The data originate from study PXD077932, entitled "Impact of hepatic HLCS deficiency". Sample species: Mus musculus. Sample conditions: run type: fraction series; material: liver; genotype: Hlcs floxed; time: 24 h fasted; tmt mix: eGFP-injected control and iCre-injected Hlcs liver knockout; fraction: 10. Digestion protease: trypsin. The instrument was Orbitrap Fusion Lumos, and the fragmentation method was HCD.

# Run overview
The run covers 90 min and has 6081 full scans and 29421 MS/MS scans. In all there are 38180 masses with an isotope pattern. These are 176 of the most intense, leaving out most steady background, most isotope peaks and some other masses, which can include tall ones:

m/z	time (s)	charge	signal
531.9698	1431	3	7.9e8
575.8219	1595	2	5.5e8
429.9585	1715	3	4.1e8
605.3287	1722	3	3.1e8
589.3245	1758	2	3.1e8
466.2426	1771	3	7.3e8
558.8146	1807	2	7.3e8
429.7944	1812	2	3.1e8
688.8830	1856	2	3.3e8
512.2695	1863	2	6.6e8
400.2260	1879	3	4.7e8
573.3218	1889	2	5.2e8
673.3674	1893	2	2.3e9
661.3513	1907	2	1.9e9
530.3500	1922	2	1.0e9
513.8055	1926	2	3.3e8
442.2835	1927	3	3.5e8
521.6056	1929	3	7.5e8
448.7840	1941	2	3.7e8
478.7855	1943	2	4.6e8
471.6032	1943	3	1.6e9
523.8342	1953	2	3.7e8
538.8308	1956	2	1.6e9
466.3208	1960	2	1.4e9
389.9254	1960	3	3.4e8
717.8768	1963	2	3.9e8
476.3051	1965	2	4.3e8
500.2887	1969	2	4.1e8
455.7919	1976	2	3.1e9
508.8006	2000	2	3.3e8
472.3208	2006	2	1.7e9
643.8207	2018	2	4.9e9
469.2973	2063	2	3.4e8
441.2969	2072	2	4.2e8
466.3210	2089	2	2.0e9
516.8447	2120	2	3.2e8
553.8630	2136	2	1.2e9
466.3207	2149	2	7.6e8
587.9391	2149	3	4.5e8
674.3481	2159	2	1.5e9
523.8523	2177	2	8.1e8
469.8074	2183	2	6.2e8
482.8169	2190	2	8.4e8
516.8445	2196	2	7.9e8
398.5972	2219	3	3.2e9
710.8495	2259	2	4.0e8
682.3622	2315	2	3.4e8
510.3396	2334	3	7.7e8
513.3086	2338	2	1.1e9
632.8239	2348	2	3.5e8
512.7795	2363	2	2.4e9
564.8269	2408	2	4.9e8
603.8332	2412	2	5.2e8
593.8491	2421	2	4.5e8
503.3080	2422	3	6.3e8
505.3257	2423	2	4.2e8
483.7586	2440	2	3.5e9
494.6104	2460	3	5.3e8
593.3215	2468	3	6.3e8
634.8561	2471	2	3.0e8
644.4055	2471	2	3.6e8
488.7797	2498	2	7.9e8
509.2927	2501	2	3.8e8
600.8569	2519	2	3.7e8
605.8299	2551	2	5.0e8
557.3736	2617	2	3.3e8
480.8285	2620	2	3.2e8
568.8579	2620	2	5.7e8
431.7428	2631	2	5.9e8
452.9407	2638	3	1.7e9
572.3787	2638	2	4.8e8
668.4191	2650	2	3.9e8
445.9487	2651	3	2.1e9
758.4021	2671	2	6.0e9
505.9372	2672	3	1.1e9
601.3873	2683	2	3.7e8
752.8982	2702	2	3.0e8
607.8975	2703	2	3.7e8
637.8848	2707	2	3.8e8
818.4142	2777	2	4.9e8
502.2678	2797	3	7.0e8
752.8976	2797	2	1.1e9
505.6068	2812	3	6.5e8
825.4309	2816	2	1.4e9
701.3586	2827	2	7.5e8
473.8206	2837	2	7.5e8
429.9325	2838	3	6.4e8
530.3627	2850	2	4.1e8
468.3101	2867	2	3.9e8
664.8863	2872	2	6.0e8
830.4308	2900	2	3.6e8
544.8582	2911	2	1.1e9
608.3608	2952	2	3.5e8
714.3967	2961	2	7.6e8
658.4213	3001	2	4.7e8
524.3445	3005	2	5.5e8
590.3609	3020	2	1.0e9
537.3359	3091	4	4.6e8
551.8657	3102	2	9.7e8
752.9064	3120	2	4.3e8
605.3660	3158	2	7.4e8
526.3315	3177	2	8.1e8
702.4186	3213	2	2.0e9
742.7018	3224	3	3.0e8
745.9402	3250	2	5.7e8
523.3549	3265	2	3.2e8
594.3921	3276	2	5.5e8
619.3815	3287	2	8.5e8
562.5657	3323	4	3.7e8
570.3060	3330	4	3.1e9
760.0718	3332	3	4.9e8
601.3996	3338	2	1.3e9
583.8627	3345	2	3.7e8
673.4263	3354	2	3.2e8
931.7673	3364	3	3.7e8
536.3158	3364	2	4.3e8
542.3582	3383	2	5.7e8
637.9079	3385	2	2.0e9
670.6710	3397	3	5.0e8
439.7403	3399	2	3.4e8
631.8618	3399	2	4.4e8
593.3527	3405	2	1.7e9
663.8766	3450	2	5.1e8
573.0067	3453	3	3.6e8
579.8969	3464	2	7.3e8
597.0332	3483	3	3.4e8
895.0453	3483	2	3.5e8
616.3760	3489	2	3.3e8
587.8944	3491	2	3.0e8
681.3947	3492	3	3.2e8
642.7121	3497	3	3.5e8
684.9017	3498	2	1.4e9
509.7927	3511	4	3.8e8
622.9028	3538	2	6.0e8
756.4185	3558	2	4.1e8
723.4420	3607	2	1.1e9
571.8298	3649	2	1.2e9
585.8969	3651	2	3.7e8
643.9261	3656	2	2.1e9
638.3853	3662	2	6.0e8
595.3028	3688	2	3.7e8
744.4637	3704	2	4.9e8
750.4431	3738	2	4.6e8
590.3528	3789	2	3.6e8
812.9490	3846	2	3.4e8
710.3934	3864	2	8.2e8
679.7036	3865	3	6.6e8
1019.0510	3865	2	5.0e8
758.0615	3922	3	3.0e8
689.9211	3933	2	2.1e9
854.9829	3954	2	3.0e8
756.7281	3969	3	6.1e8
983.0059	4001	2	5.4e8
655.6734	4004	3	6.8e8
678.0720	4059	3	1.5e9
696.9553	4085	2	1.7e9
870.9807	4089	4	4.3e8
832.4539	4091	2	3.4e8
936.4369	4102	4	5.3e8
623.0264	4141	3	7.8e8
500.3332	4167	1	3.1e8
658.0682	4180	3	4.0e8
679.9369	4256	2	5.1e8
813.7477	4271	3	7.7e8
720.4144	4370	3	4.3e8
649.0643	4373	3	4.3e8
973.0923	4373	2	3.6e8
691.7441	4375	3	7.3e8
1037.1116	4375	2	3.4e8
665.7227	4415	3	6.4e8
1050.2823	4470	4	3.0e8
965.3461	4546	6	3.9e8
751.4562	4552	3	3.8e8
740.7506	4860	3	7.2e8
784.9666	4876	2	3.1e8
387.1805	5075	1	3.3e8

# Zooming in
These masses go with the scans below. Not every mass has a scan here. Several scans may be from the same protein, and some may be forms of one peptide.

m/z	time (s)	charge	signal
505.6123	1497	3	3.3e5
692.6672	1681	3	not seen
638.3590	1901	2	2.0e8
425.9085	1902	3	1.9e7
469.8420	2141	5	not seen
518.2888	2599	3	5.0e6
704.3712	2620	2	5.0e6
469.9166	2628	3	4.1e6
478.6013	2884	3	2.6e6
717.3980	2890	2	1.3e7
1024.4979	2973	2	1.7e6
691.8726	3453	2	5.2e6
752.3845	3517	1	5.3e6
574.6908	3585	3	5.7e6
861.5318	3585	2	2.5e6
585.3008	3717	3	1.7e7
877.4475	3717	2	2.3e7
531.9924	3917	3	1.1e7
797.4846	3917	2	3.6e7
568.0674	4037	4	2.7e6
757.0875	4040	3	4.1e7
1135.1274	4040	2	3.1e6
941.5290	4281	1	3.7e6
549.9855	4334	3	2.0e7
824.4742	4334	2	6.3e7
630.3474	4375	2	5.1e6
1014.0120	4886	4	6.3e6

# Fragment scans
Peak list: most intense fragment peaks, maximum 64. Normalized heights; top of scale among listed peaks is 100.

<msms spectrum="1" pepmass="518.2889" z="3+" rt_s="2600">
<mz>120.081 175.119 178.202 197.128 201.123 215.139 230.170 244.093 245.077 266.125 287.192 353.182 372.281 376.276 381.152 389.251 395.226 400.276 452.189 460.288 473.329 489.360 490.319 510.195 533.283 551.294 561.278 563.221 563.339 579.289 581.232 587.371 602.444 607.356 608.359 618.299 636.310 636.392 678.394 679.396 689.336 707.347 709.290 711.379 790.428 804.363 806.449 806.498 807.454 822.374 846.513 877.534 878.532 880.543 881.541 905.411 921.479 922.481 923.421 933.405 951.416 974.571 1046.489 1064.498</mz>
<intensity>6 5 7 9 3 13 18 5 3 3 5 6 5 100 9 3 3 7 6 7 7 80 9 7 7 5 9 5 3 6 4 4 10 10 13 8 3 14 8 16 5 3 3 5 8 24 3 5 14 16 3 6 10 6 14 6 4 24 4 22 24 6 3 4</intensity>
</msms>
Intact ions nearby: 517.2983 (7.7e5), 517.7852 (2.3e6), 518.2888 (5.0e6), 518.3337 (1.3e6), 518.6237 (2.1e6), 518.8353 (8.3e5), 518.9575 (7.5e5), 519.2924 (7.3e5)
Fragment ions: y1 +K[TMT6plex] 376.276; y2 +L 489.360; y3 +L 602.444; y5 +DE 846.513; y7 +GA 974.571; b5 579.289; b6 +G 636.310; b7 +A 707.347; b8 +D 822.374; b9 +E 951.416; b10 +L 1064.498; b3-H2O 353.182; b5-H2O 561.278; b6-H2O 618.299; b7-H2O 689.336; b8-H2O 804.363; b9-H2O 933.405; b10-H2O 1046.489; a2 215.139; a5 551.294; a9 923.421; int(GAD) 244.093; int(DE) 245.077; int(AHG) 266.125; int(HGAD) 381.152; whole tag 230.170
Match: ELQAHGADELLK[TMT6plex] (99%)
Source protein: Actin-related protein 2/3 complex subunit 2 (Arpc2, Q9CVB6)

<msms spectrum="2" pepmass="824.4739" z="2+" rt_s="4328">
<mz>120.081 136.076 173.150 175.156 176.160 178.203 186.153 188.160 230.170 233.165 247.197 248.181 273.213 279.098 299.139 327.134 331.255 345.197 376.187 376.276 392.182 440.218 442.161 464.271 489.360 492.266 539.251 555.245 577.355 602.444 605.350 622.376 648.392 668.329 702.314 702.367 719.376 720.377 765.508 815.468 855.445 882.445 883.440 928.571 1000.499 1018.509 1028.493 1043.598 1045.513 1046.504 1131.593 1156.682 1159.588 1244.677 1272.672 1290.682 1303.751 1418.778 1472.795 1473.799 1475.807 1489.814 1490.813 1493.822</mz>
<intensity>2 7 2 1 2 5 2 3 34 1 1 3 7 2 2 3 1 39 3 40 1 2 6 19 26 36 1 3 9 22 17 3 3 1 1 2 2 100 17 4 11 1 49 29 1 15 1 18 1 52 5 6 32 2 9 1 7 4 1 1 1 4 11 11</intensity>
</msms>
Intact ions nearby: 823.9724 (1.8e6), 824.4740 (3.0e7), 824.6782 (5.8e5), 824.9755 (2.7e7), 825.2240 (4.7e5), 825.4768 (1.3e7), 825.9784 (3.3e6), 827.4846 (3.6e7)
Fragment ions: y1 +K[TMT6plex] 376.276; y2 +I 489.360; y3 +L 602.444; y4 +Y 765.508; y5 +Y 928.571; y6 +D 1043.598; y7 +I 1156.682; y8 +F 1303.751; b1 +[TMT6plex]-D 345.197; b2 +F 492.266; b3 +I 605.350; b4 +D 720.377; b5 +Y 883.440; b6 +Y 1046.504; b7 +L 1159.588; b8 +I 1272.672; b4-H2O 702.367; b6-H2O 1028.493; a2 464.271; a3 577.355; a5 855.445; a6 1018.509; a7 1131.593; a8 1244.677; precursor-H2O^2 815.468; int(DY) 279.098; int(YY-CO) 299.139; int(YY) 327.134; int(FID) 376.187; int(IDY) 392.182; int(YYL) 440.218; int(DYY) 442.161; int(FIDY) 539.251; int(IDYY) 555.245; immonium F 120.081; immonium Y 136.076; whole tag 230.170
Match: [TMT6plex]-DFIDYYLIK[TMT6plex] (99%)
Source protein: Cytochrome P450 2C29 (Cyp2c29, Q64458) (or a close relative)

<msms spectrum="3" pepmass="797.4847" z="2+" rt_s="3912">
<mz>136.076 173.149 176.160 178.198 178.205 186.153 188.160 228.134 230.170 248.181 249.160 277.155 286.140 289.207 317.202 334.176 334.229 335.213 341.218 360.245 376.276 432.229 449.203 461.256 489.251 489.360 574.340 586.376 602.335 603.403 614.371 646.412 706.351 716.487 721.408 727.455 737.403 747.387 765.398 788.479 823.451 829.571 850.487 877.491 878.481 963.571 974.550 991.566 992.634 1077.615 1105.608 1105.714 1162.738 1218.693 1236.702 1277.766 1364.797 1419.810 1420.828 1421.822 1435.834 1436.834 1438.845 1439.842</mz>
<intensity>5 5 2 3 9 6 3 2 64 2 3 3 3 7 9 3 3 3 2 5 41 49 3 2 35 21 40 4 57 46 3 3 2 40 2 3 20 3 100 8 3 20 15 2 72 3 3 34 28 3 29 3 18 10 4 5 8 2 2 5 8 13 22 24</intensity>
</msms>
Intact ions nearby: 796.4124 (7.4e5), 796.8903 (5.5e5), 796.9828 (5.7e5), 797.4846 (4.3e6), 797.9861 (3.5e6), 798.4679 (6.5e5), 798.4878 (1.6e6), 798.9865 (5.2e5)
Fragment ions: y1 +K[TMT6plex] 376.276; y2 +L 489.360; y3 +N 603.403; y4 +I 716.487; y5 +I 829.571; y6 +Y 992.634; y7 +I 1105.714; y8 +G 1162.738; y9 +D 1277.766; b1 +[TMT6plex]-S 317.202; b2 +D 432.229; b3 +G 489.251; b4 +I 602.335; b5 +Y 765.398; b6 +I 878.481; b7 +I 991.566; b8 +N 1105.608; b9 +L 1218.693; y3-NH3 586.376; b5-H2O 747.387; a1 289.207; a3 461.256; a4 574.340; a5 737.403; a6 850.487; a7 963.571; a8 1077.615; precursor-H2O^2 788.479; int(IN) 228.134; int(IY-CO) 249.160; int(IY) 277.155; int(DGI) 286.140; int(GIY) 334.176; int(IIN) 341.218; int(DGIY) 449.203; immonium Y 136.076; whole tag 230.170
Match: [TMT6plex]-SDGIYIINLK[TMT6plex] (99%)
Source protein: Small ribosomal subunit protein uS2 (Rpsa, P14206)

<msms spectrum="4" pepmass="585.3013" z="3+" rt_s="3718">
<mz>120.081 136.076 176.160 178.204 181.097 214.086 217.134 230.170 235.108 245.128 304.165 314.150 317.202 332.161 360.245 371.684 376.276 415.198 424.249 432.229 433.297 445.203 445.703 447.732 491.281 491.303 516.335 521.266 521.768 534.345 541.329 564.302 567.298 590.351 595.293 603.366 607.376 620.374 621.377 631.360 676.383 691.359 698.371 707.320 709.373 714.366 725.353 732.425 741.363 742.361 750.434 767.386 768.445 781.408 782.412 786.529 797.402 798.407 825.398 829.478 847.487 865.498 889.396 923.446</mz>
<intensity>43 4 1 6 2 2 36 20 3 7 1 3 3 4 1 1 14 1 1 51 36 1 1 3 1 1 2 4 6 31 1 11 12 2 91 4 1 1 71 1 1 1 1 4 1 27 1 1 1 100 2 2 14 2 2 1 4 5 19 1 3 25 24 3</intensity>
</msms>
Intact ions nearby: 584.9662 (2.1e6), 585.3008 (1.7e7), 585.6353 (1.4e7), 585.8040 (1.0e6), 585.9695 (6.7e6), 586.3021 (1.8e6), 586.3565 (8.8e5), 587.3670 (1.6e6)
Fragment ions: y1 +K[TMT6plex] 376.276; y2 +G 433.297; y3 +T 534.345; y4 +S 621.377; y5 +F 768.445; y6 +P 865.498; b1 +[TMT6plex]-S 317.202; b2 +D 432.229; b3 +Y 595.293; b4 +F 742.361; b5 +M[Oxidation] 889.396; y3-H2O 516.335; y4-H2O 603.366; y5-H2O 750.434; y6-H2O 847.487; y6-H2O^2 424.249; b5-CH4SO 825.398; a3 567.298; a4 714.366; int(PF-CO) 217.134; int(FS) 235.108; int(PF) 245.128; int(PFS-H2O) 314.150; int(PFS) 332.161; immonium F 120.081; immonium Y 136.076; whole tag 230.170
Match: [TMT6plex]-SDYFM[Oxidation]PFSTGK[TMT6plex] (99%)
Source protein: Cytochrome P450 2C29 (Cyp2c29, Q64458) (or a close relative)

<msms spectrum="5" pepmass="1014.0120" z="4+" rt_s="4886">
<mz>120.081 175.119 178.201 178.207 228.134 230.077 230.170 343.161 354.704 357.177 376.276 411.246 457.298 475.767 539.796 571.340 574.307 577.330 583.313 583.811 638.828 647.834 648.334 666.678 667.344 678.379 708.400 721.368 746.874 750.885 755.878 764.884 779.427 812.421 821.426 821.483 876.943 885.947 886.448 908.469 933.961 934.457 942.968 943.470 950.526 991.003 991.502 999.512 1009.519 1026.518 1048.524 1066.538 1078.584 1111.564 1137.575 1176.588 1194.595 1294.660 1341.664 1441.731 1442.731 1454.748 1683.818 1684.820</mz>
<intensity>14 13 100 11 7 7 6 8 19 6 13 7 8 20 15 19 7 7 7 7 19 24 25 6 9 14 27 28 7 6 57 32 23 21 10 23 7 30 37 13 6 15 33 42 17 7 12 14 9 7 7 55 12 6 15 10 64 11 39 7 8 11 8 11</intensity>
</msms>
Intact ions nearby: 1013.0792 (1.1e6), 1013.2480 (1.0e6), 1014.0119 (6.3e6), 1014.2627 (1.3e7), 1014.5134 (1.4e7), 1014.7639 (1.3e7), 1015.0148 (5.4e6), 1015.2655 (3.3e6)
Fragment ions: y1 +R 175.119; y5 577.330; y6 +T 678.379; y7 +T 779.427; y8 +E 908.469; y9 +T 1009.519; y10 +G 1066.538; y11 +A 1137.575; y12 +G 1194.595; y13 +F 1341.664; y14 +L 1454.748; y16 +ND 1683.818; b2 +[TMT6plex]-QV 457.298; b3 +N 571.340; b4 +H 708.400; b4^2 354.704; b5 +I 821.483; b5^2 411.246; b6 +E 950.526; b6^2 475.767; b7 +Q 1078.584; b7^2 539.796; b8^2 +S 583.313; b9 +E 1294.660; b9^2 647.834; b10 +F 1441.731; b10^2 721.368; b11^2 +S 764.884; b12^2 +L 821.426; b13^2 +E 885.947; b14^2 +N 942.968; b15^2 +L 999.512; y9-H2O 991.502; y10-H2O 1048.524; y12-H2O 1176.588; b8-H2O^2 574.307; b9-H2O^2 638.828; b11-H2O^2 755.878; b12-H2O^2 812.421; b13-H2O^2 876.943; b14-H2O^2 933.961; b14-NH3^2 934.457; b15-NH3^2 991.003; b16-NH3^2 1026.518; int(NL) 228.134; int(ND) 230.077; int(IND) 343.161; int(LEN) 357.177; immonium F 120.081; whole tag 230.170; b8^2 13C 583.811; b9^2 13C 648.334; b13^2 13C 886.448; b14^2 13C 943.470; b10 13C 1442.731; y16 13C 1684.820
Match: [TMT6plex]-QVNHIEQSEFSLENLASTINDLFGAGTETTSTTLR (98%)
Source protein: Cytochrome P450 2C29 (Cyp2c29, Q64458)

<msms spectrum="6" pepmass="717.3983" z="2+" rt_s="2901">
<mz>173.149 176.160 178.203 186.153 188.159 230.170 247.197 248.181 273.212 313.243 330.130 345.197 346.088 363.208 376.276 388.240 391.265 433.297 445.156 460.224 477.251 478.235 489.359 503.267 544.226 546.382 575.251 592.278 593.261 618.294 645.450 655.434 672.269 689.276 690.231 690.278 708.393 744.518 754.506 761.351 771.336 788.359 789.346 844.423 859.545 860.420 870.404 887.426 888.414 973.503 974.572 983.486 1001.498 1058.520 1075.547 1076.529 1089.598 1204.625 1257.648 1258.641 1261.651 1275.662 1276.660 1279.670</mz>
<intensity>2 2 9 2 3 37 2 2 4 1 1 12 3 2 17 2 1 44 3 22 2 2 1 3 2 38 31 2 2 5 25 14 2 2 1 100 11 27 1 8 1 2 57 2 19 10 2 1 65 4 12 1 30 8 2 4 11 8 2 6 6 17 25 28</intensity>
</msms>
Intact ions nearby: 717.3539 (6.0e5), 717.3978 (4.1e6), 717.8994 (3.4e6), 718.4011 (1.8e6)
Fragment ions: y1 +K[TMT6plex] 376.276; y2 +G 433.297; y3 +I 546.382; y4 +V 645.450; y5 +V 744.518; y6 +D 859.545; y7 +D 974.572; y8 +D 1089.598; b1 +[TMT6plex]-D 345.197; b2 +D 460.224; b3 +D 575.251; b4 +D 690.278; b5 +V 789.346; b6 +V 888.414; b7 +I 1001.498; b8 +G 1058.520; b4-H2O 672.269; b5-H2O 771.336; b6-H2O 870.404; b7-H2O 983.486; a5 761.351; a6 860.420; a7 973.503; precursor-H2O^2 708.393; int(DDV) 330.130; int(DDD) 346.088; int(DDDV) 445.156; whole tag 230.170
Match: [TMT6plex]-DDDDVVIGK[TMT6plex] (99%)
Source protein: Actin-related protein 2/3 complex subunit 2 (Arpc2, Q9CVB6)

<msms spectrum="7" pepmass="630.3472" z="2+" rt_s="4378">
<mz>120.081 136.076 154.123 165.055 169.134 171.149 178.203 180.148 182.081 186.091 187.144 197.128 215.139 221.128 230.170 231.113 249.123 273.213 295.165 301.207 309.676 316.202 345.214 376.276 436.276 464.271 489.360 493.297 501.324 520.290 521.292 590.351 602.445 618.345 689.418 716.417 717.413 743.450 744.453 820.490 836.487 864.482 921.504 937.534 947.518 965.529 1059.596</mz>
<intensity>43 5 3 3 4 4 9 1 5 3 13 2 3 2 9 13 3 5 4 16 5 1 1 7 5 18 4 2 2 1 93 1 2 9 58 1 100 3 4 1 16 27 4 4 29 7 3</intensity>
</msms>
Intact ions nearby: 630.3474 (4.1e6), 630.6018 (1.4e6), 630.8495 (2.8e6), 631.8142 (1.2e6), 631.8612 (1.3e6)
Fragment ions: y1 +Y 182.081; y2 +L 295.165; b1 +[TMT6plex]-A 301.207; b2 +Y 464.271; b3 +G 521.292; b4 +P 618.345; b5 +V 717.413; b6 +F 864.482; b7 +T 965.529; b7-H2O 947.518; a1 273.213; a2 436.276; a3 493.297; a4 590.351; a5 689.418; a6 836.487; a7 937.534; int(PV-CO) 169.134; int(TL-CO) 187.144; int(PV) 197.128; int(TL) 215.139; int(FT-CO) 221.128; int(FT-H2O) 231.113; int(FT) 249.123; immonium F 120.081; immonium Y 136.076; whole tag 230.170
Match: [TMT6plex]-AYGPVFTLY (99%)
Source protein: Cytochrome P450 2C29 (Cyp2c29, Q64458) (or a close relative)

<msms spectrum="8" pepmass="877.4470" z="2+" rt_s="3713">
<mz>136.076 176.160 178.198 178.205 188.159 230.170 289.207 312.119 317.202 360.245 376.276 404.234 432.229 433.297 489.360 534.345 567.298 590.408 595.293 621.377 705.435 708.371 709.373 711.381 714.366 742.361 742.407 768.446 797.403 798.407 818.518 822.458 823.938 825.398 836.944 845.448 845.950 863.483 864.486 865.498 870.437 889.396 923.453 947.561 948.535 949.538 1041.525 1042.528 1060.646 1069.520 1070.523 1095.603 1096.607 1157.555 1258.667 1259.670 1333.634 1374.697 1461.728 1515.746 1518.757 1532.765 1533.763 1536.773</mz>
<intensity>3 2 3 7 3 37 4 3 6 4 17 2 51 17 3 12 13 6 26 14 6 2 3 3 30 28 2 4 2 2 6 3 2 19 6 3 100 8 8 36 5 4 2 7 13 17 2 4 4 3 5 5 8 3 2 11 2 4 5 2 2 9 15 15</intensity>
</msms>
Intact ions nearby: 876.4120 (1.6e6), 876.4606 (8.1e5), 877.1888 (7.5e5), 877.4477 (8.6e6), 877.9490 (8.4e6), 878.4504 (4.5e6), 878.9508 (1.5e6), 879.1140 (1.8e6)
The same neutral mass as scan 4, in a different charge state and at about the same time. Shared peaks include scan 4's b4, b5, y1, y2, y3, y4, y5 and y6.
Fragment ions: y1 +K[TMT6plex] 376.276; y2 +G 433.297; y3 +T 534.345; y4 +S 621.377; y5 +F 768.446; y6 +P 865.498; b1 +[TMT6plex]-S 317.202; b2 +D 432.229; b3 +Y 595.293; b4 +F 742.361; b5 +M[Oxidation] 889.396; y7-CH4SO 948.535; y8-CH4SO 1095.603; y9-CH4SO 1258.667; b5-CH4SO 825.398; b7-CH4SO 1069.520; a1 289.207; a2 404.234; a3 567.298; a4 714.366; precursor-CH4SO^2 845.448; immonium Y 136.076; whole tag 230.170
Match: [TMT6plex]-SDYFM[Oxidation]PFSTGK[TMT6plex] (99%)
Source protein: Cytochrome P450 2C29 (Cyp2c29, Q64458) (or a close relative)

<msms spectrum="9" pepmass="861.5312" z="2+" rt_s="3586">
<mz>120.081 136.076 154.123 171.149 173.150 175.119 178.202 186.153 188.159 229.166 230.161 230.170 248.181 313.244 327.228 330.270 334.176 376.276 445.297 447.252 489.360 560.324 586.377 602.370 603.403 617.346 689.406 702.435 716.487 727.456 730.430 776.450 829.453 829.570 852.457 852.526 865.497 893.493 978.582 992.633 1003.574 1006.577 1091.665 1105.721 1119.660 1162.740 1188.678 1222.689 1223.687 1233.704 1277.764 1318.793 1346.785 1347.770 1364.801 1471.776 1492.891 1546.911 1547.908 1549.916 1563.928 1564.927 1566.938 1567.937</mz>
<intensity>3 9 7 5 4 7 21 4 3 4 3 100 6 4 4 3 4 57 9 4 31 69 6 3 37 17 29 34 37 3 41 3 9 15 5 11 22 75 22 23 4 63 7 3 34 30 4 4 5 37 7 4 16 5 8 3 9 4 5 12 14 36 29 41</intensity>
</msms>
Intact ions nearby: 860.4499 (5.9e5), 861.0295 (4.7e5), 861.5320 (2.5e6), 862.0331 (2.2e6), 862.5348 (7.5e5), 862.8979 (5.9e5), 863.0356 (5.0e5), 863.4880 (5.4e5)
Relative to scan 3, the neutral mass is about 128.09 Da heavier. The peaks in common include scan 3's y2, y3, y4, y5, y6, y7, y8 and y9. Shifted by that mass: that scan's b1 to 445.297 (b2 here), b2 to 560.324 (b3 here), b3 to 617.346 (b4 here), b4 to 730.430 (b5 here), b5 to 893.493 (b6 here).
Fragment ions: y1 +K[TMT6plex] 376.276; y2 +L 489.360; y3 +N 603.403; y4 +I 716.487; y5 +I 829.570; y6 +Y 992.633; y7 +I 1105.721; y8 +G 1162.740; y9 +D 1277.764; y10 +S 1364.801; b2 +K[TMT6plex]S 445.297; b3 +D 560.324; b4 +G 617.346; b5 +I 730.430; b6 +Y 893.493; b6^2 447.252; b7 +I 1006.577; b8 +I 1119.660; b9 +N 1233.704; b10 +L 1346.785; y3-NH3 586.377; y10-NH3 1347.770; a1 330.270; a5 702.435; a6 865.497; a7 978.582; a8 1091.665; a10 1318.793; precursor-H2O^2 852.526; int(GIY) 334.176; immonium Y 136.076; whole tag 230.170
Match: K[TMT6plex]SDGIYIINLK[TMT6plex] (95%) or [TMT6plex]-KSDGIYIINLK[TMT6plex] (5%)
Source protein: Small ribosomal subunit protein uS2 (Rpsa, P14206)

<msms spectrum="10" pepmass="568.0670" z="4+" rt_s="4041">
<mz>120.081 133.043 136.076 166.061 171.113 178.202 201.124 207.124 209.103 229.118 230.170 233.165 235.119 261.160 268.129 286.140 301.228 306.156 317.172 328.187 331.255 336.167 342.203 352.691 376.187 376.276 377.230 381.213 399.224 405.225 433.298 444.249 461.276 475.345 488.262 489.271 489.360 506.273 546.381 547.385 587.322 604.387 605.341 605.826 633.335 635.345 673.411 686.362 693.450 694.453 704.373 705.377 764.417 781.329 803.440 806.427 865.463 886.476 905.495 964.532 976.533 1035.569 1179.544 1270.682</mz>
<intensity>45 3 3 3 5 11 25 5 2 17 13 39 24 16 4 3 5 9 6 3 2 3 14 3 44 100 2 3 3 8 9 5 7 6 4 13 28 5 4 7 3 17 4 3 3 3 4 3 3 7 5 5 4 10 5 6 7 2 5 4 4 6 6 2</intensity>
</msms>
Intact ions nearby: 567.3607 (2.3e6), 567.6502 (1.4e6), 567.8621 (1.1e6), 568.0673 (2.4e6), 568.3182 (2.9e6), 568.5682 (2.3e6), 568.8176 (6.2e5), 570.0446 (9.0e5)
Fragment ions: y1 +K[TMT6plex] 376.276; y2 +I 489.360; y3 +D 604.387; y4 +C[Carbamidomethyl] 764.417; y5 +T 865.463; y6 +V 964.532; y7 +A 1035.569; y9^2 +PH 635.345; b2 +FI 261.160; b3 +D 376.187; b4 +L 489.271; a2 233.165; a4 461.276; int(AV) 171.113; int(SL) 201.124; int(PH-CO) 207.124; int(HA) 209.103; int(ID) 229.118; int(PH) 235.119; int(PTS-H2O) 268.129; int(PTS) 286.140; int(PHA) 306.156; int(IDL) 342.203; int(LPTS) 399.224; int(PHAV) 405.225; int(PHAVT) 506.273; int(PTSLPH) 633.335; immonium F 120.081; immonium C(cam) 133.043; whole tag 230.170
Match: FIDLLPTSLPHAVTC[Carbamidomethyl]DIK[TMT6plex] (99%)
Source protein: Cytochrome P450 2C29 (Cyp2c29, Q64458)

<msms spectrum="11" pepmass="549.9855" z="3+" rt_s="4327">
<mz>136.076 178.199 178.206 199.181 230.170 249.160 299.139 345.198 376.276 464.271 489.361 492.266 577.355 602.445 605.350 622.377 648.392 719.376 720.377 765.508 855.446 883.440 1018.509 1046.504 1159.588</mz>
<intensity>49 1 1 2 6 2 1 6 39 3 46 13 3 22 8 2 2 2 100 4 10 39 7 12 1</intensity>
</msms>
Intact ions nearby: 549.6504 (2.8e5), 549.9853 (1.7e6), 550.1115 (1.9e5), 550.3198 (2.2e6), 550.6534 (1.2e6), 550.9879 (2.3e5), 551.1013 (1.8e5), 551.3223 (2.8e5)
The same neutral mass as scan 2, at another charge and at about the same time. Shared peaks include that scan's b4, b5, b6, b7, y1, y2, y3 and y4.
Fragment ions: y1 +K[TMT6plex] 376.276; y2 +I 489.361; y3 +L 602.445; y4 +Y 765.508; b1 +[TMT6plex]-D 345.198; b2 +F 492.266; b3 +I 605.350; b4 +D 720.377; b5 +Y 883.440; b6 +Y 1046.504; b7 +L 1159.588; a2 464.271; a3 577.355; a5 855.446; a6 1018.509; immonium Y 136.076; whole tag 230.170
Match: [TMT6plex]-DFIDYYLIK[TMT6plex] (99%)
Source protein: Cytochrome P450 2C29 (Cyp2c29, Q64458) (or a close relative)

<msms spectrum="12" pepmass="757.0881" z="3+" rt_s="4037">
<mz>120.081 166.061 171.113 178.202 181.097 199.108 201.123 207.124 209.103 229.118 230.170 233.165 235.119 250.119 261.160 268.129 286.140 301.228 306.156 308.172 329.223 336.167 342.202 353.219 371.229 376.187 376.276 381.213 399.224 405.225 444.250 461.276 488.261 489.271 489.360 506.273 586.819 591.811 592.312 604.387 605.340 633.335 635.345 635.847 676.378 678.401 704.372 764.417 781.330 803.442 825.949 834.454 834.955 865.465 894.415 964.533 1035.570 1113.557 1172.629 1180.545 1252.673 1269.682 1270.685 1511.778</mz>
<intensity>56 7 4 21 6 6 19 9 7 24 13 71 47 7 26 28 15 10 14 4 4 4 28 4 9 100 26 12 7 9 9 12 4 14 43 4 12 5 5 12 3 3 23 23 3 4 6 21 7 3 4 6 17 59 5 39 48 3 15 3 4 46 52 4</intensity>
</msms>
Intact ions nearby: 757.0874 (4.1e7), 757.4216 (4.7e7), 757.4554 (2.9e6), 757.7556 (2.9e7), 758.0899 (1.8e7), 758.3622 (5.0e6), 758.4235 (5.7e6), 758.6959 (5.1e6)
The same neutral mass as scan 10, in a different charge state and at about the same time. The peaks in common include scan 10's y1, y2, y3, y4, y5, y6, y7 and y9^2.
Fragment ions: y1 +K[TMT6plex] 376.276; y2 +I 489.360; y3 +D 604.387; y4 +C[Carbamidomethyl] 764.417; y5 +T 865.465; y6 +V 964.533; y7 +A 1035.570; y8 +H 1172.629; y8^2 586.819; y9 +P 1269.682; y9^2 635.345; y13^2 834.454; b2 +FI 261.160; b3 +D 376.187; b4 +L 489.271; a2 233.165; a4 461.276; int(AV) 171.113; int(PT-H2O) 181.097; int(PT) 199.108; int(SL) 201.123; int(PH-CO) 207.124; int(HA) 209.103; int(ID) 229.118; int(PH) 235.119; int(PTS-H2O) 268.129; int(PTS) 286.140; int(PHA) 306.156; int(HAV) 308.172; int(IDL) 342.202; int(LPTS) 399.224; int(PHAV) 405.225; int(PHAVT) 506.273; int(PTSLPH) 633.335; immonium F 120.081; whole tag 230.170; y9^2 13C 635.847; y9 13C 1270.685
Match: FIDLLPTSLPHAVTC[Carbamidomethyl]DIK[TMT6plex] (99%)
Source protein: Cytochrome P450 2C29 (Cyp2c29, Q64458)

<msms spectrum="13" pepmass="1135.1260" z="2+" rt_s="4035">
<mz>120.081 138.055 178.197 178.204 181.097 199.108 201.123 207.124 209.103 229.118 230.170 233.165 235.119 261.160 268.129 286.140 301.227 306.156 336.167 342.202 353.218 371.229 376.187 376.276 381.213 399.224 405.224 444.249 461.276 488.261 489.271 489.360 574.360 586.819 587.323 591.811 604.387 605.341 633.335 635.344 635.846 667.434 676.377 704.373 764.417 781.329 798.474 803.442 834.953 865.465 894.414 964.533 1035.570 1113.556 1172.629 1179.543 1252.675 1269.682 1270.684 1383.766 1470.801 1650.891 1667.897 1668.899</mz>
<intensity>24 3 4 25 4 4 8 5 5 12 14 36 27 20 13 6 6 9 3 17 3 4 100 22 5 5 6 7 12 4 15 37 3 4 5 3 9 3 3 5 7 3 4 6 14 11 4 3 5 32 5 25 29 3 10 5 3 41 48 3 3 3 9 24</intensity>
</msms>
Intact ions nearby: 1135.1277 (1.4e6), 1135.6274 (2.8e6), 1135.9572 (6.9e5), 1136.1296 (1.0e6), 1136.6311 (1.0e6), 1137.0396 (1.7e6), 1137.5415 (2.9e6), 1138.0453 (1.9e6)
The same neutral mass as scan 10, at another charge and at about the same time. The peaks in common include scan 10's y1, y2, y3, y4, y5, y6, y7 and y9^2.
Fragment ions: y1 +K[TMT6plex] 376.276; y2 +I 489.360; y3 +D 604.387; y4 +C[Carbamidomethyl] 764.417; y5 +T 865.465; y6 +V 964.533; y7 +A 1035.570; y8 +H 1172.629; y9 +P 1269.682; y9^2 635.344; y13 1667.897; b2 +FI 261.160; b3 +D 376.187; b4 +L 489.271; a2 233.165; a4 461.276; int(PT-H2O) 181.097; int(PT) 199.108; int(SL) 201.123; int(PH-CO) 207.124; int(HA) 209.103; int(ID) 229.118; int(PH) 235.119; int(PTS-H2O) 268.129; int(PTS) 286.140; int(PHA) 306.156; int(IDL) 342.202; int(LPTS) 399.224; int(PHAV) 405.224; int(PTSLPH) 633.335; immonium F 120.081; whole tag 230.170; y9^2 13C 635.846; y9 13C 1270.684
Match: FIDLLPTSLPHAVTC[Carbamidomethyl]DIK[TMT6plex] (99%)
Source protein: Cytochrome P450 2C29 (Cyp2c29, Q64458)

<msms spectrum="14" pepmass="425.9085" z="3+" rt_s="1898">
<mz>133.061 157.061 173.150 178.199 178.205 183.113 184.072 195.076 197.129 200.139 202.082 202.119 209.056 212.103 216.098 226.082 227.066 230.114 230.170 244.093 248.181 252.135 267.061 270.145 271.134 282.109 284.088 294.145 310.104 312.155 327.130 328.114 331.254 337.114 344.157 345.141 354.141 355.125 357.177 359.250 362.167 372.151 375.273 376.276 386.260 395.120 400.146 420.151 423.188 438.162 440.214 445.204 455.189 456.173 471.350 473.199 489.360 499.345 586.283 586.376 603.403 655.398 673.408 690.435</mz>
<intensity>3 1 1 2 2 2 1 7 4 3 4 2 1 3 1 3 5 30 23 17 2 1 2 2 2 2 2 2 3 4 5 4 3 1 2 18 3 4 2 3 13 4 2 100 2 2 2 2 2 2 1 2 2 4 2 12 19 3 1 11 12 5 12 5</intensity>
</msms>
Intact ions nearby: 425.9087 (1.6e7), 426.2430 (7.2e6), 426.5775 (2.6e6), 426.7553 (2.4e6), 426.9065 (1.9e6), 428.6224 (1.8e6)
Fragment ions: y1 +K[TMT6plex] 376.276; y2 +I 489.360; y3 +N 603.403; y4 +S 690.435; b2 +TQ 230.114; b3 +D 345.141; b4 +Q 473.199; b5 +I 586.283; y1-NH3 359.250; y2-H2O 471.350; y3-NH3 586.376; y4-NH3 673.408; b2-H2O 212.103; b3-H2O 327.130; b3-NH3 328.114; b4-H2O 455.189; b4-NH3 456.173; a2 202.119; a4 445.204; int(SN-H2O) 184.072; int(SN) 202.082; int(QD-CO) 216.098; int(QD) 244.093; int(DQI) 357.177; int(QDQ) 372.151; whole tag 230.170
Match: TQDQISNIK[TMT6plex] (99%)
Source protein: LIM and SH3 domain protein 1 (Lasp1, Q61792)

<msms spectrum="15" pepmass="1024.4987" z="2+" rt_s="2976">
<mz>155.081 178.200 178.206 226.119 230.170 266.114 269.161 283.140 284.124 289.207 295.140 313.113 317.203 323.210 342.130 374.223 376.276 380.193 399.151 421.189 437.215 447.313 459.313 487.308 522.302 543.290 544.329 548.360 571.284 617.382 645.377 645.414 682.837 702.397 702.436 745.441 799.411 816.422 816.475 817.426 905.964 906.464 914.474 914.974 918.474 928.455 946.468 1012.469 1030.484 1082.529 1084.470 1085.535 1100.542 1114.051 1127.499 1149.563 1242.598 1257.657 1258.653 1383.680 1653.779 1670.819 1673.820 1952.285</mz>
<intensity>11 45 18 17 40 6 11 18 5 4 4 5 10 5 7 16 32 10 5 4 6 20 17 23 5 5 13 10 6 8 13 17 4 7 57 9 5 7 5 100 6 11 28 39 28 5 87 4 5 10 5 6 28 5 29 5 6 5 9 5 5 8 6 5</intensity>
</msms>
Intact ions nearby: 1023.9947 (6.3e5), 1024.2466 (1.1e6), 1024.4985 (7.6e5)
Fragment ions: -
Match: unidentified

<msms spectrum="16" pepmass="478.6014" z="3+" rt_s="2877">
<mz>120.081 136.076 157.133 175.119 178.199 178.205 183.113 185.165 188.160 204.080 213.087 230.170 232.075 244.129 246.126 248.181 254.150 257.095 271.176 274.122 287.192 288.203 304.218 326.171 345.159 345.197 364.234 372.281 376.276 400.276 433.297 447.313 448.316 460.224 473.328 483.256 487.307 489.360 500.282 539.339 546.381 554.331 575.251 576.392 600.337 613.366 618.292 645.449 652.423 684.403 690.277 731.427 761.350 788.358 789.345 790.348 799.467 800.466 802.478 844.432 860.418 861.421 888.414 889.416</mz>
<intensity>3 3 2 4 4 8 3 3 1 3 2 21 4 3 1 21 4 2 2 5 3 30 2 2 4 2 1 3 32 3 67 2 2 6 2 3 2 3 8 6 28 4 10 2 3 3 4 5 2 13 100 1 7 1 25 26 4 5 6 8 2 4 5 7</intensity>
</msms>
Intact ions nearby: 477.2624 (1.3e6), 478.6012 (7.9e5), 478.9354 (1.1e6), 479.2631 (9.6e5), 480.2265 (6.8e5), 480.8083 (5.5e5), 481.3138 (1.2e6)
Same neutral mass as scan 6, at another charge and at about the same time. Shared peaks include that scan's b3, b4, b5, b6, y1, y2, y3 and y4.
Fragment ions: y1 +K[TMT6plex] 376.276; y2 +G 433.297; y3 +I 546.381; y4 +V 645.449; b1 +[TMT6plex]-D 345.197; b2 +D 460.224; b3 +D 575.251; b4 +D 690.277; b5 +V 789.345; b6 +V 888.414; a5 761.350; a6 860.418; whole tag 230.170
Match: [TMT6plex]-DDDDVVIGK[TMT6plex] (99%)
Source protein: Actin-related protein 2/3 complex subunit 2 (Arpc2, Q9CVB6)

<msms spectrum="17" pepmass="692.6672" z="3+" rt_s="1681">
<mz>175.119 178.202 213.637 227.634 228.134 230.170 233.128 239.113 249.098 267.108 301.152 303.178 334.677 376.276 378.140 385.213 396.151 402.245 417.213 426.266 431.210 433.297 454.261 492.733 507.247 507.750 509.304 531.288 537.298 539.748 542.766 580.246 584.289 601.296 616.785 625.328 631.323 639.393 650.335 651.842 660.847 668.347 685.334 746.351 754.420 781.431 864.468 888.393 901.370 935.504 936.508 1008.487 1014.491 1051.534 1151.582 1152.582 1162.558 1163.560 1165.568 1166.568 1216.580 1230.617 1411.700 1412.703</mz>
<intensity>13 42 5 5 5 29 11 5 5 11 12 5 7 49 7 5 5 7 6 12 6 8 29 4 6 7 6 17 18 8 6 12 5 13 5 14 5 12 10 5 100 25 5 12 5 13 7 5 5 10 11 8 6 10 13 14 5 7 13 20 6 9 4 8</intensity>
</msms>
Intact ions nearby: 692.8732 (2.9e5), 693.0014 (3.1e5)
Fragment ions: y1 +R 175.119; y2 +Q 303.178; y3 +V 402.245; y4 +E 531.288; y5 +H 668.347; y5^2 334.677; y6 +I 781.431; b2 +[TMT6plex]-SH 454.261; b2^2 227.634; b3 +M[Oxidation] 601.296; b3^2 301.152; b5^2 +PY 431.210; y5-H2O 650.335; y7-CH4SO 864.468; y8-CH4SO 935.504; y10-CH4SO 1151.582; y12-CH4SO 1411.700; b3-CH4SO 537.298; a2 426.266; whole tag 230.170; y8-CH4SO 13C 936.508; y10-CH4SO 13C 1152.582; y12-CH4SO 13C 1412.703
Match: [TMT6plex]-SHM[Oxidation]PYTDAM[Oxidation]IHEVQR (99%)
Source protein: Cytochrome P450 2C29 (Cyp2c29, Q64458) (or a close relative)
Probably mixed in: [TMT6plex]-GAGTDDHTLIR/2 at m/z 692.87, with b5 631.323; y5 639.393; b6 746.351; y6 754.420

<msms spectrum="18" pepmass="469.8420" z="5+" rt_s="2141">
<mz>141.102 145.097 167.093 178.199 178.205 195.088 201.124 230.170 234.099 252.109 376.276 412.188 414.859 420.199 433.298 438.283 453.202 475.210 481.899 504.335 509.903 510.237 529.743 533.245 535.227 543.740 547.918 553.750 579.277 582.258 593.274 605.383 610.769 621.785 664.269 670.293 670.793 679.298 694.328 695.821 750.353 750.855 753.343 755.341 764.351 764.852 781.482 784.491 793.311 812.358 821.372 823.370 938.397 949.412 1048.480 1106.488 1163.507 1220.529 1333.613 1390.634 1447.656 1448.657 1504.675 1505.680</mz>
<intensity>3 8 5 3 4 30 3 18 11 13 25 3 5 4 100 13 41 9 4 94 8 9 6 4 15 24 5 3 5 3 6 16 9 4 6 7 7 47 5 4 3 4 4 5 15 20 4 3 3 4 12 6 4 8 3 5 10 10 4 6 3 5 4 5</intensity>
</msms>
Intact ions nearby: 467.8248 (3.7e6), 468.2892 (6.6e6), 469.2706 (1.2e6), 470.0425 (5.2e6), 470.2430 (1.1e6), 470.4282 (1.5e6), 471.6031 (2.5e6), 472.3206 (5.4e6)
Fragment ions: y1 +K[TMT6plex] 376.276; y2 +G 433.298; y3 +A 504.335; y4 +T 605.383; b2 +HG 195.088; b3 +G 252.109; b5 +PA 420.199; b6 +D 535.227; b7 +E 664.269; b8 +E 793.311; b9 +R 949.412; b9^2 475.210; b10^2 +H 543.740; b11^2 +V 593.274; b12^2 +G 621.785; b12^3 414.859; b13^2 +D 679.298; b13^3 453.202; b15^2 +LG 764.351; b15^3 509.903; b16^2 +N 821.372; b16^3 547.918; b3-H2O 234.099; b13-H2O^2 670.293; b15-H2O^2 755.341; a2 167.093; int(VT) 201.124; whole tag 230.170; b15^3 13C 510.237; b13-H2O^2 13C 670.793; b15^2 13C 764.852
Match: HGGPADEERHVGDLGNVTAGK[TMT6plex] (99%)
Source protein: Superoxide dismutase [Cu-Zn] (Sod1, P08228)

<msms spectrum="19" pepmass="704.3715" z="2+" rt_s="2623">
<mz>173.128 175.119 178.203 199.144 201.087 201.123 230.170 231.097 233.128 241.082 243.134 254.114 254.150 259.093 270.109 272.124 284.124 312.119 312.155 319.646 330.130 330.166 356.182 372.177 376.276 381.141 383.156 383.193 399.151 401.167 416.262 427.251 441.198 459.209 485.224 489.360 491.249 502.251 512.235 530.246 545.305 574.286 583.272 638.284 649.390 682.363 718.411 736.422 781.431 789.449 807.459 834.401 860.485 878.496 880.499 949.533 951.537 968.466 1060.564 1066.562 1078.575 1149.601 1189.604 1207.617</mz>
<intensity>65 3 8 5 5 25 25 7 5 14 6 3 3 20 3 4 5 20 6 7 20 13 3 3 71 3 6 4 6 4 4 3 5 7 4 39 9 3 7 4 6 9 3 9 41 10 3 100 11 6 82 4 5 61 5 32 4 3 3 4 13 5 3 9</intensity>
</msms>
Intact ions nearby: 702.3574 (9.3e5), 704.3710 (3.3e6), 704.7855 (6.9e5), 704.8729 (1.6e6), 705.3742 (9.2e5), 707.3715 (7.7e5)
Fragment ions: y1 +K[TMT6plex] 376.276; y2 +I 489.360; y3 +C[Carbamidomethyl] 649.390; y4 +S 736.422; y5 +A 807.459; y6 +A 878.496; y7 +A 949.533; y8 +E 1078.575; y9 +E 1207.617; b2 +SI 201.123; b3 +E 330.166; b4 +E 459.209; b5 +A 530.246; y4-H2O 718.411; y5-H2O 789.449; y6-H2O 860.485; y8-H2O 1060.564; y9-H2O 1189.604; b3-H2O 312.155; b4-H2O 441.198; b5-H2O 512.235; b6-H2O 583.272; a2 173.128; a5 502.251; int(EA) 201.087; int(EE-CO) 231.097; int(EE-H2O) 241.082; int(IE) 243.134; int(EAA-H2O) 254.114; int(EE) 259.093; int(EAA) 272.124; int(EEA-H2O) 312.119; int(EEA) 330.130; int(IEE) 372.177; int(EEAA) 401.167; whole tag 230.170
Match: SIEEAAASC[Carbamidomethyl]IK[TMT6plex] (99%)
Source protein: Acetyl-coenzyme A thioesterase (Acot12, Q9DBK0)

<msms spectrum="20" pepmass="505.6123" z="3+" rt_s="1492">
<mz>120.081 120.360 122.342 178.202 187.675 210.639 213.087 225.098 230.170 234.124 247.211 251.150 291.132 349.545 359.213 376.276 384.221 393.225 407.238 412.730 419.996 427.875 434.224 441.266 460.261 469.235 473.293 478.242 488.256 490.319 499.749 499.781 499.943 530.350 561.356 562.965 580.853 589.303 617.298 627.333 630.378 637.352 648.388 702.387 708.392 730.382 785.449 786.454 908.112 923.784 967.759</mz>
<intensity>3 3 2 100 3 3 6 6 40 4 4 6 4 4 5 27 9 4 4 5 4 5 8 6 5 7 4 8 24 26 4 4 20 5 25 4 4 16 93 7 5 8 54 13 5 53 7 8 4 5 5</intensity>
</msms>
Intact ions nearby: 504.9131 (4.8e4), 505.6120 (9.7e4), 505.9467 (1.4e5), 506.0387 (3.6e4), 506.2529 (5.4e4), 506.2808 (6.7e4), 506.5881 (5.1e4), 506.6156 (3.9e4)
Fragment ions: y1 +K[TMT6plex] 376.276; y2 +N 490.319; y3 +A 561.356; y4 +S 648.388; y5 +H 785.449; y5^2 393.225; b1 +[TMT6plex]-E 359.213; b2 +E 488.256; b3 +E 617.298; b4 +I 730.382; b5^2 +H 434.224; y2-NH3 473.293; y4-H2O 630.378; y5-H2O^2 384.221; a2 460.261; a3 589.303; a4 702.387; int(HS) 225.098; int(IH) 251.150; whole tag 230.170
Match: [TMT6plex]-EEEIHSANK[TMT6plex] (99%)
Source protein: Rho guanine nucleotide exchange factor 10-like protein (Arhgef10l, A2AWP8)

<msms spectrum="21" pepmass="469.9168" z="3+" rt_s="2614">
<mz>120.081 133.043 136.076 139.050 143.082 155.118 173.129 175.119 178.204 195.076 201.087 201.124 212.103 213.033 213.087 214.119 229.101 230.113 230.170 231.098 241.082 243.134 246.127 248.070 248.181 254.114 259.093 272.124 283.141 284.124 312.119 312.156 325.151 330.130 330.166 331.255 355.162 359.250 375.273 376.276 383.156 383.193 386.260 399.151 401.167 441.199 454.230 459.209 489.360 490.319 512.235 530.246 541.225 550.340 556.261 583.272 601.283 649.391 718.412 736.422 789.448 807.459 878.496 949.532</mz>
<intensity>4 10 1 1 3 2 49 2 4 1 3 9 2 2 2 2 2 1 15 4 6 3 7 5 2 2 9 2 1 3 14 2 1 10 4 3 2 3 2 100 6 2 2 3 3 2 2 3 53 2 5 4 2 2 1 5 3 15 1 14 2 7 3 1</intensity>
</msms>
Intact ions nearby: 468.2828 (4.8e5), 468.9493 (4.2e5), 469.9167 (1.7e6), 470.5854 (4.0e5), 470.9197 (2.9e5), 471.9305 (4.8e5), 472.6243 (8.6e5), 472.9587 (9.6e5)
Same neutral mass as scan 19, in a different charge state and at about the same time. The peaks in common include that scan's b5, y1, y2, y3, y4, y5, y6 and y7.
Fragment ions: y1 +K[TMT6plex] 376.276; y2 +I 489.360; y3 +C[Carbamidomethyl] 649.391; y4 +S 736.422; y5 +A 807.459; y6 +A 878.496; y7 +A 949.532; b2 +SI 201.124; b3 +E 330.166; b4 +E 459.209; b5 +A 530.246; b6 +A 601.283; y1-NH3 359.250; y4-H2O 718.412; y5-H2O 789.448; b3-H2O 312.156; b4-H2O 441.199; b5-H2O 512.235; b6-H2O 583.272; a2 173.129; int(AA) 143.082; int(EA) 201.087; int(AAS-H2O) 212.103; int(AAA) 214.119; int(AAS) 230.113; int(EE-CO) 231.098; int(EE-H2O) 241.082; int(IE) 243.134; int(SC[Carbamidomethyl]) 248.070; int(EAA-H2O) 254.114; int(EE) 259.093; int(EAA) 272.124; int(EEA-H2O) 312.119; int(EEA) 330.130; int(EEAA) 401.167; immonium C(cam) 133.043; whole tag 230.170
Match: SIEEAAASC[Carbamidomethyl]IK[TMT6plex] (99%)
Source protein: Acetyl-coenzyme A thioesterase (Acot12, Q9DBK0)

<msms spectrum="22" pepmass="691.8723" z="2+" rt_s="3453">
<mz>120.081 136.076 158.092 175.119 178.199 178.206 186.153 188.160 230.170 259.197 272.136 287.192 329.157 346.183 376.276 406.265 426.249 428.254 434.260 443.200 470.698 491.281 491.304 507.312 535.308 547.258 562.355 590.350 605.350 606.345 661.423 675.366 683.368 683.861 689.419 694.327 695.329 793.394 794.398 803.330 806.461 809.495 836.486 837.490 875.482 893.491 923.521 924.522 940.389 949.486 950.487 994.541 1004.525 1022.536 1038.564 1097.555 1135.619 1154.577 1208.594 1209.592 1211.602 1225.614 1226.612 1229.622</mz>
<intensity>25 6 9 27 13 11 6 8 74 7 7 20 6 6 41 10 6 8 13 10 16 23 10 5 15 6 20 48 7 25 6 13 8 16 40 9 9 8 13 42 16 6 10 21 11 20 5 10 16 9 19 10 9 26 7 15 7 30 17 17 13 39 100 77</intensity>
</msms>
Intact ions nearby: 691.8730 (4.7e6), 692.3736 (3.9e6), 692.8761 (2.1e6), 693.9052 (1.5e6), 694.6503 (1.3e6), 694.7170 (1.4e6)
Fragment ions: y1 +R 175.119; y3 +GN 346.183; y5 +SN 547.258; y6 +F 694.327; y7 +V 793.394; y9 +GV 949.486; b1 +[TMT6plex]-G 287.192; b2 +F 434.260; b3 +G 491.281; b4 +V 590.350; b5 +V 689.419; b6 +F 836.486; b7 +S 923.521; y1-NH3 158.092; y2-NH3 272.136; y3-NH3 329.157; y4-NH3 443.200; a1 259.197; a2 406.265; a4 562.355; a5 661.423; immonium F 120.081; whole tag 230.170
Match: [TMT6plex]-GFGVVFSNGNR (99%)
Source protein: Cytochrome P450 2C29 (Cyp2c29, Q64458)

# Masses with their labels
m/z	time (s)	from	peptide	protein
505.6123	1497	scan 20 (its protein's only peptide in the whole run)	[TMT6plex]-EEEIHSANK[TMT6plex]	Arhgef10l (rests on one peptide)
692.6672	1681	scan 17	[TMT6plex]-SHM[Oxidation]PYTDAM[Oxidation]IHEVQR	Cyp2c29 (or a close relative)
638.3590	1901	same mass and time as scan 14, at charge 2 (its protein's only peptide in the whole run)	TQDQISNIK[TMT6plex]	Lasp1 (rests on one peptide)
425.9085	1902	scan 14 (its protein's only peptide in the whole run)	TQDQISNIK[TMT6plex]	Lasp1 (rests on one peptide)
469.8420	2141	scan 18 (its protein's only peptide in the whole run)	HGGPADEERHVGDLGNVTAGK[TMT6plex]	Sod1 (rests on one peptide)
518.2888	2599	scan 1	ELQAHGADELLK[TMT6plex]	Arpc2
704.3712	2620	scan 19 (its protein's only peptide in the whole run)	SIEEAAASC[Carbamidomethyl]IK[TMT6plex]	Acot12 (rests on one peptide)
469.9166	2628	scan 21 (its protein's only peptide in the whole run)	SIEEAAASC[Carbamidomethyl]IK[TMT6plex]	Acot12 (rests on one peptide)
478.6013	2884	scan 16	[TMT6plex]-DDDDVVIGK[TMT6plex]	Arpc2
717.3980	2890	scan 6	[TMT6plex]-DDDDVVIGK[TMT6plex]	Arpc2
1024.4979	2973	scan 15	no label	-
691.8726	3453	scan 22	[TMT6plex]-GFGVVFSNGNR	Cyp2c29
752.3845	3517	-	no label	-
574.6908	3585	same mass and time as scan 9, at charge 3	K[TMT6plex]SDGIYIINLK[TMT6plex] (site uncertain)	Rpsa
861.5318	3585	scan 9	K[TMT6plex]SDGIYIINLK[TMT6plex] (site uncertain)	Rpsa
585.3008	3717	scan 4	[TMT6plex]-SDYFM[Oxidation]PFSTGK[TMT6plex]	Cyp2c29 (or a close relative)
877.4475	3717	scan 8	[TMT6plex]-SDYFM[Oxidation]PFSTGK[TMT6plex]	Cyp2c29 (or a close relative)
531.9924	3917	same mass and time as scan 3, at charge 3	[TMT6plex]-SDGIYIINLK[TMT6plex]	Rpsa
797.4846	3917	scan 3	[TMT6plex]-SDGIYIINLK[TMT6plex]	Rpsa
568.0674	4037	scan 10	FIDLLPTSLPHAVTC[Carbamidomethyl]DIK[TMT6plex]	Cyp2c29
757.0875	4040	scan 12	FIDLLPTSLPHAVTC[Carbamidomethyl]DIK[TMT6plex]	Cyp2c29
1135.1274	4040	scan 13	FIDLLPTSLPHAVTC[Carbamidomethyl]DIK[TMT6plex]	Cyp2c29
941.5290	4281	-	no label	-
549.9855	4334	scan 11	[TMT6plex]-DFIDYYLIK[TMT6plex]	Cyp2c29 (or a close relative)
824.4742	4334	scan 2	[TMT6plex]-DFIDYYLIK[TMT6plex]	Cyp2c29 (or a close relative)
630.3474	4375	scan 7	[TMT6plex]-AYGPVFTLY	Cyp2c29 (or a close relative)
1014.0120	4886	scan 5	[TMT6plex]-QVNHIEQSEFSLENLASTINDLFGAGTETTSTTLR	Cyp2c29

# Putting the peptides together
- Scans 1, 6 and 16: 2 peptides of Actin-related protein 2/3 complex subunit 2 (Arpc2, Q9CVB6). These scans cover residues 66-77 and 171-179 of its 300 residues.
- Scans 2, 4, 5, 7, 8, 10, 11, 12, 13, 17 and 22: 7 peptides of Cytochrome P450 2C29 (Cyp2c29, Q64458). These scans cover residues 60-68, 109-119, 262-270, 273-307, 343-375 and 422-432 of its 490 residues. 4 of the peptides could also come from a close relative.
- Scans 3 and 9: 2 peptides of Small ribosomal subunit protein uS2 (Rpsa, P14206). These scans cover residues 42-52 of its 295 residues.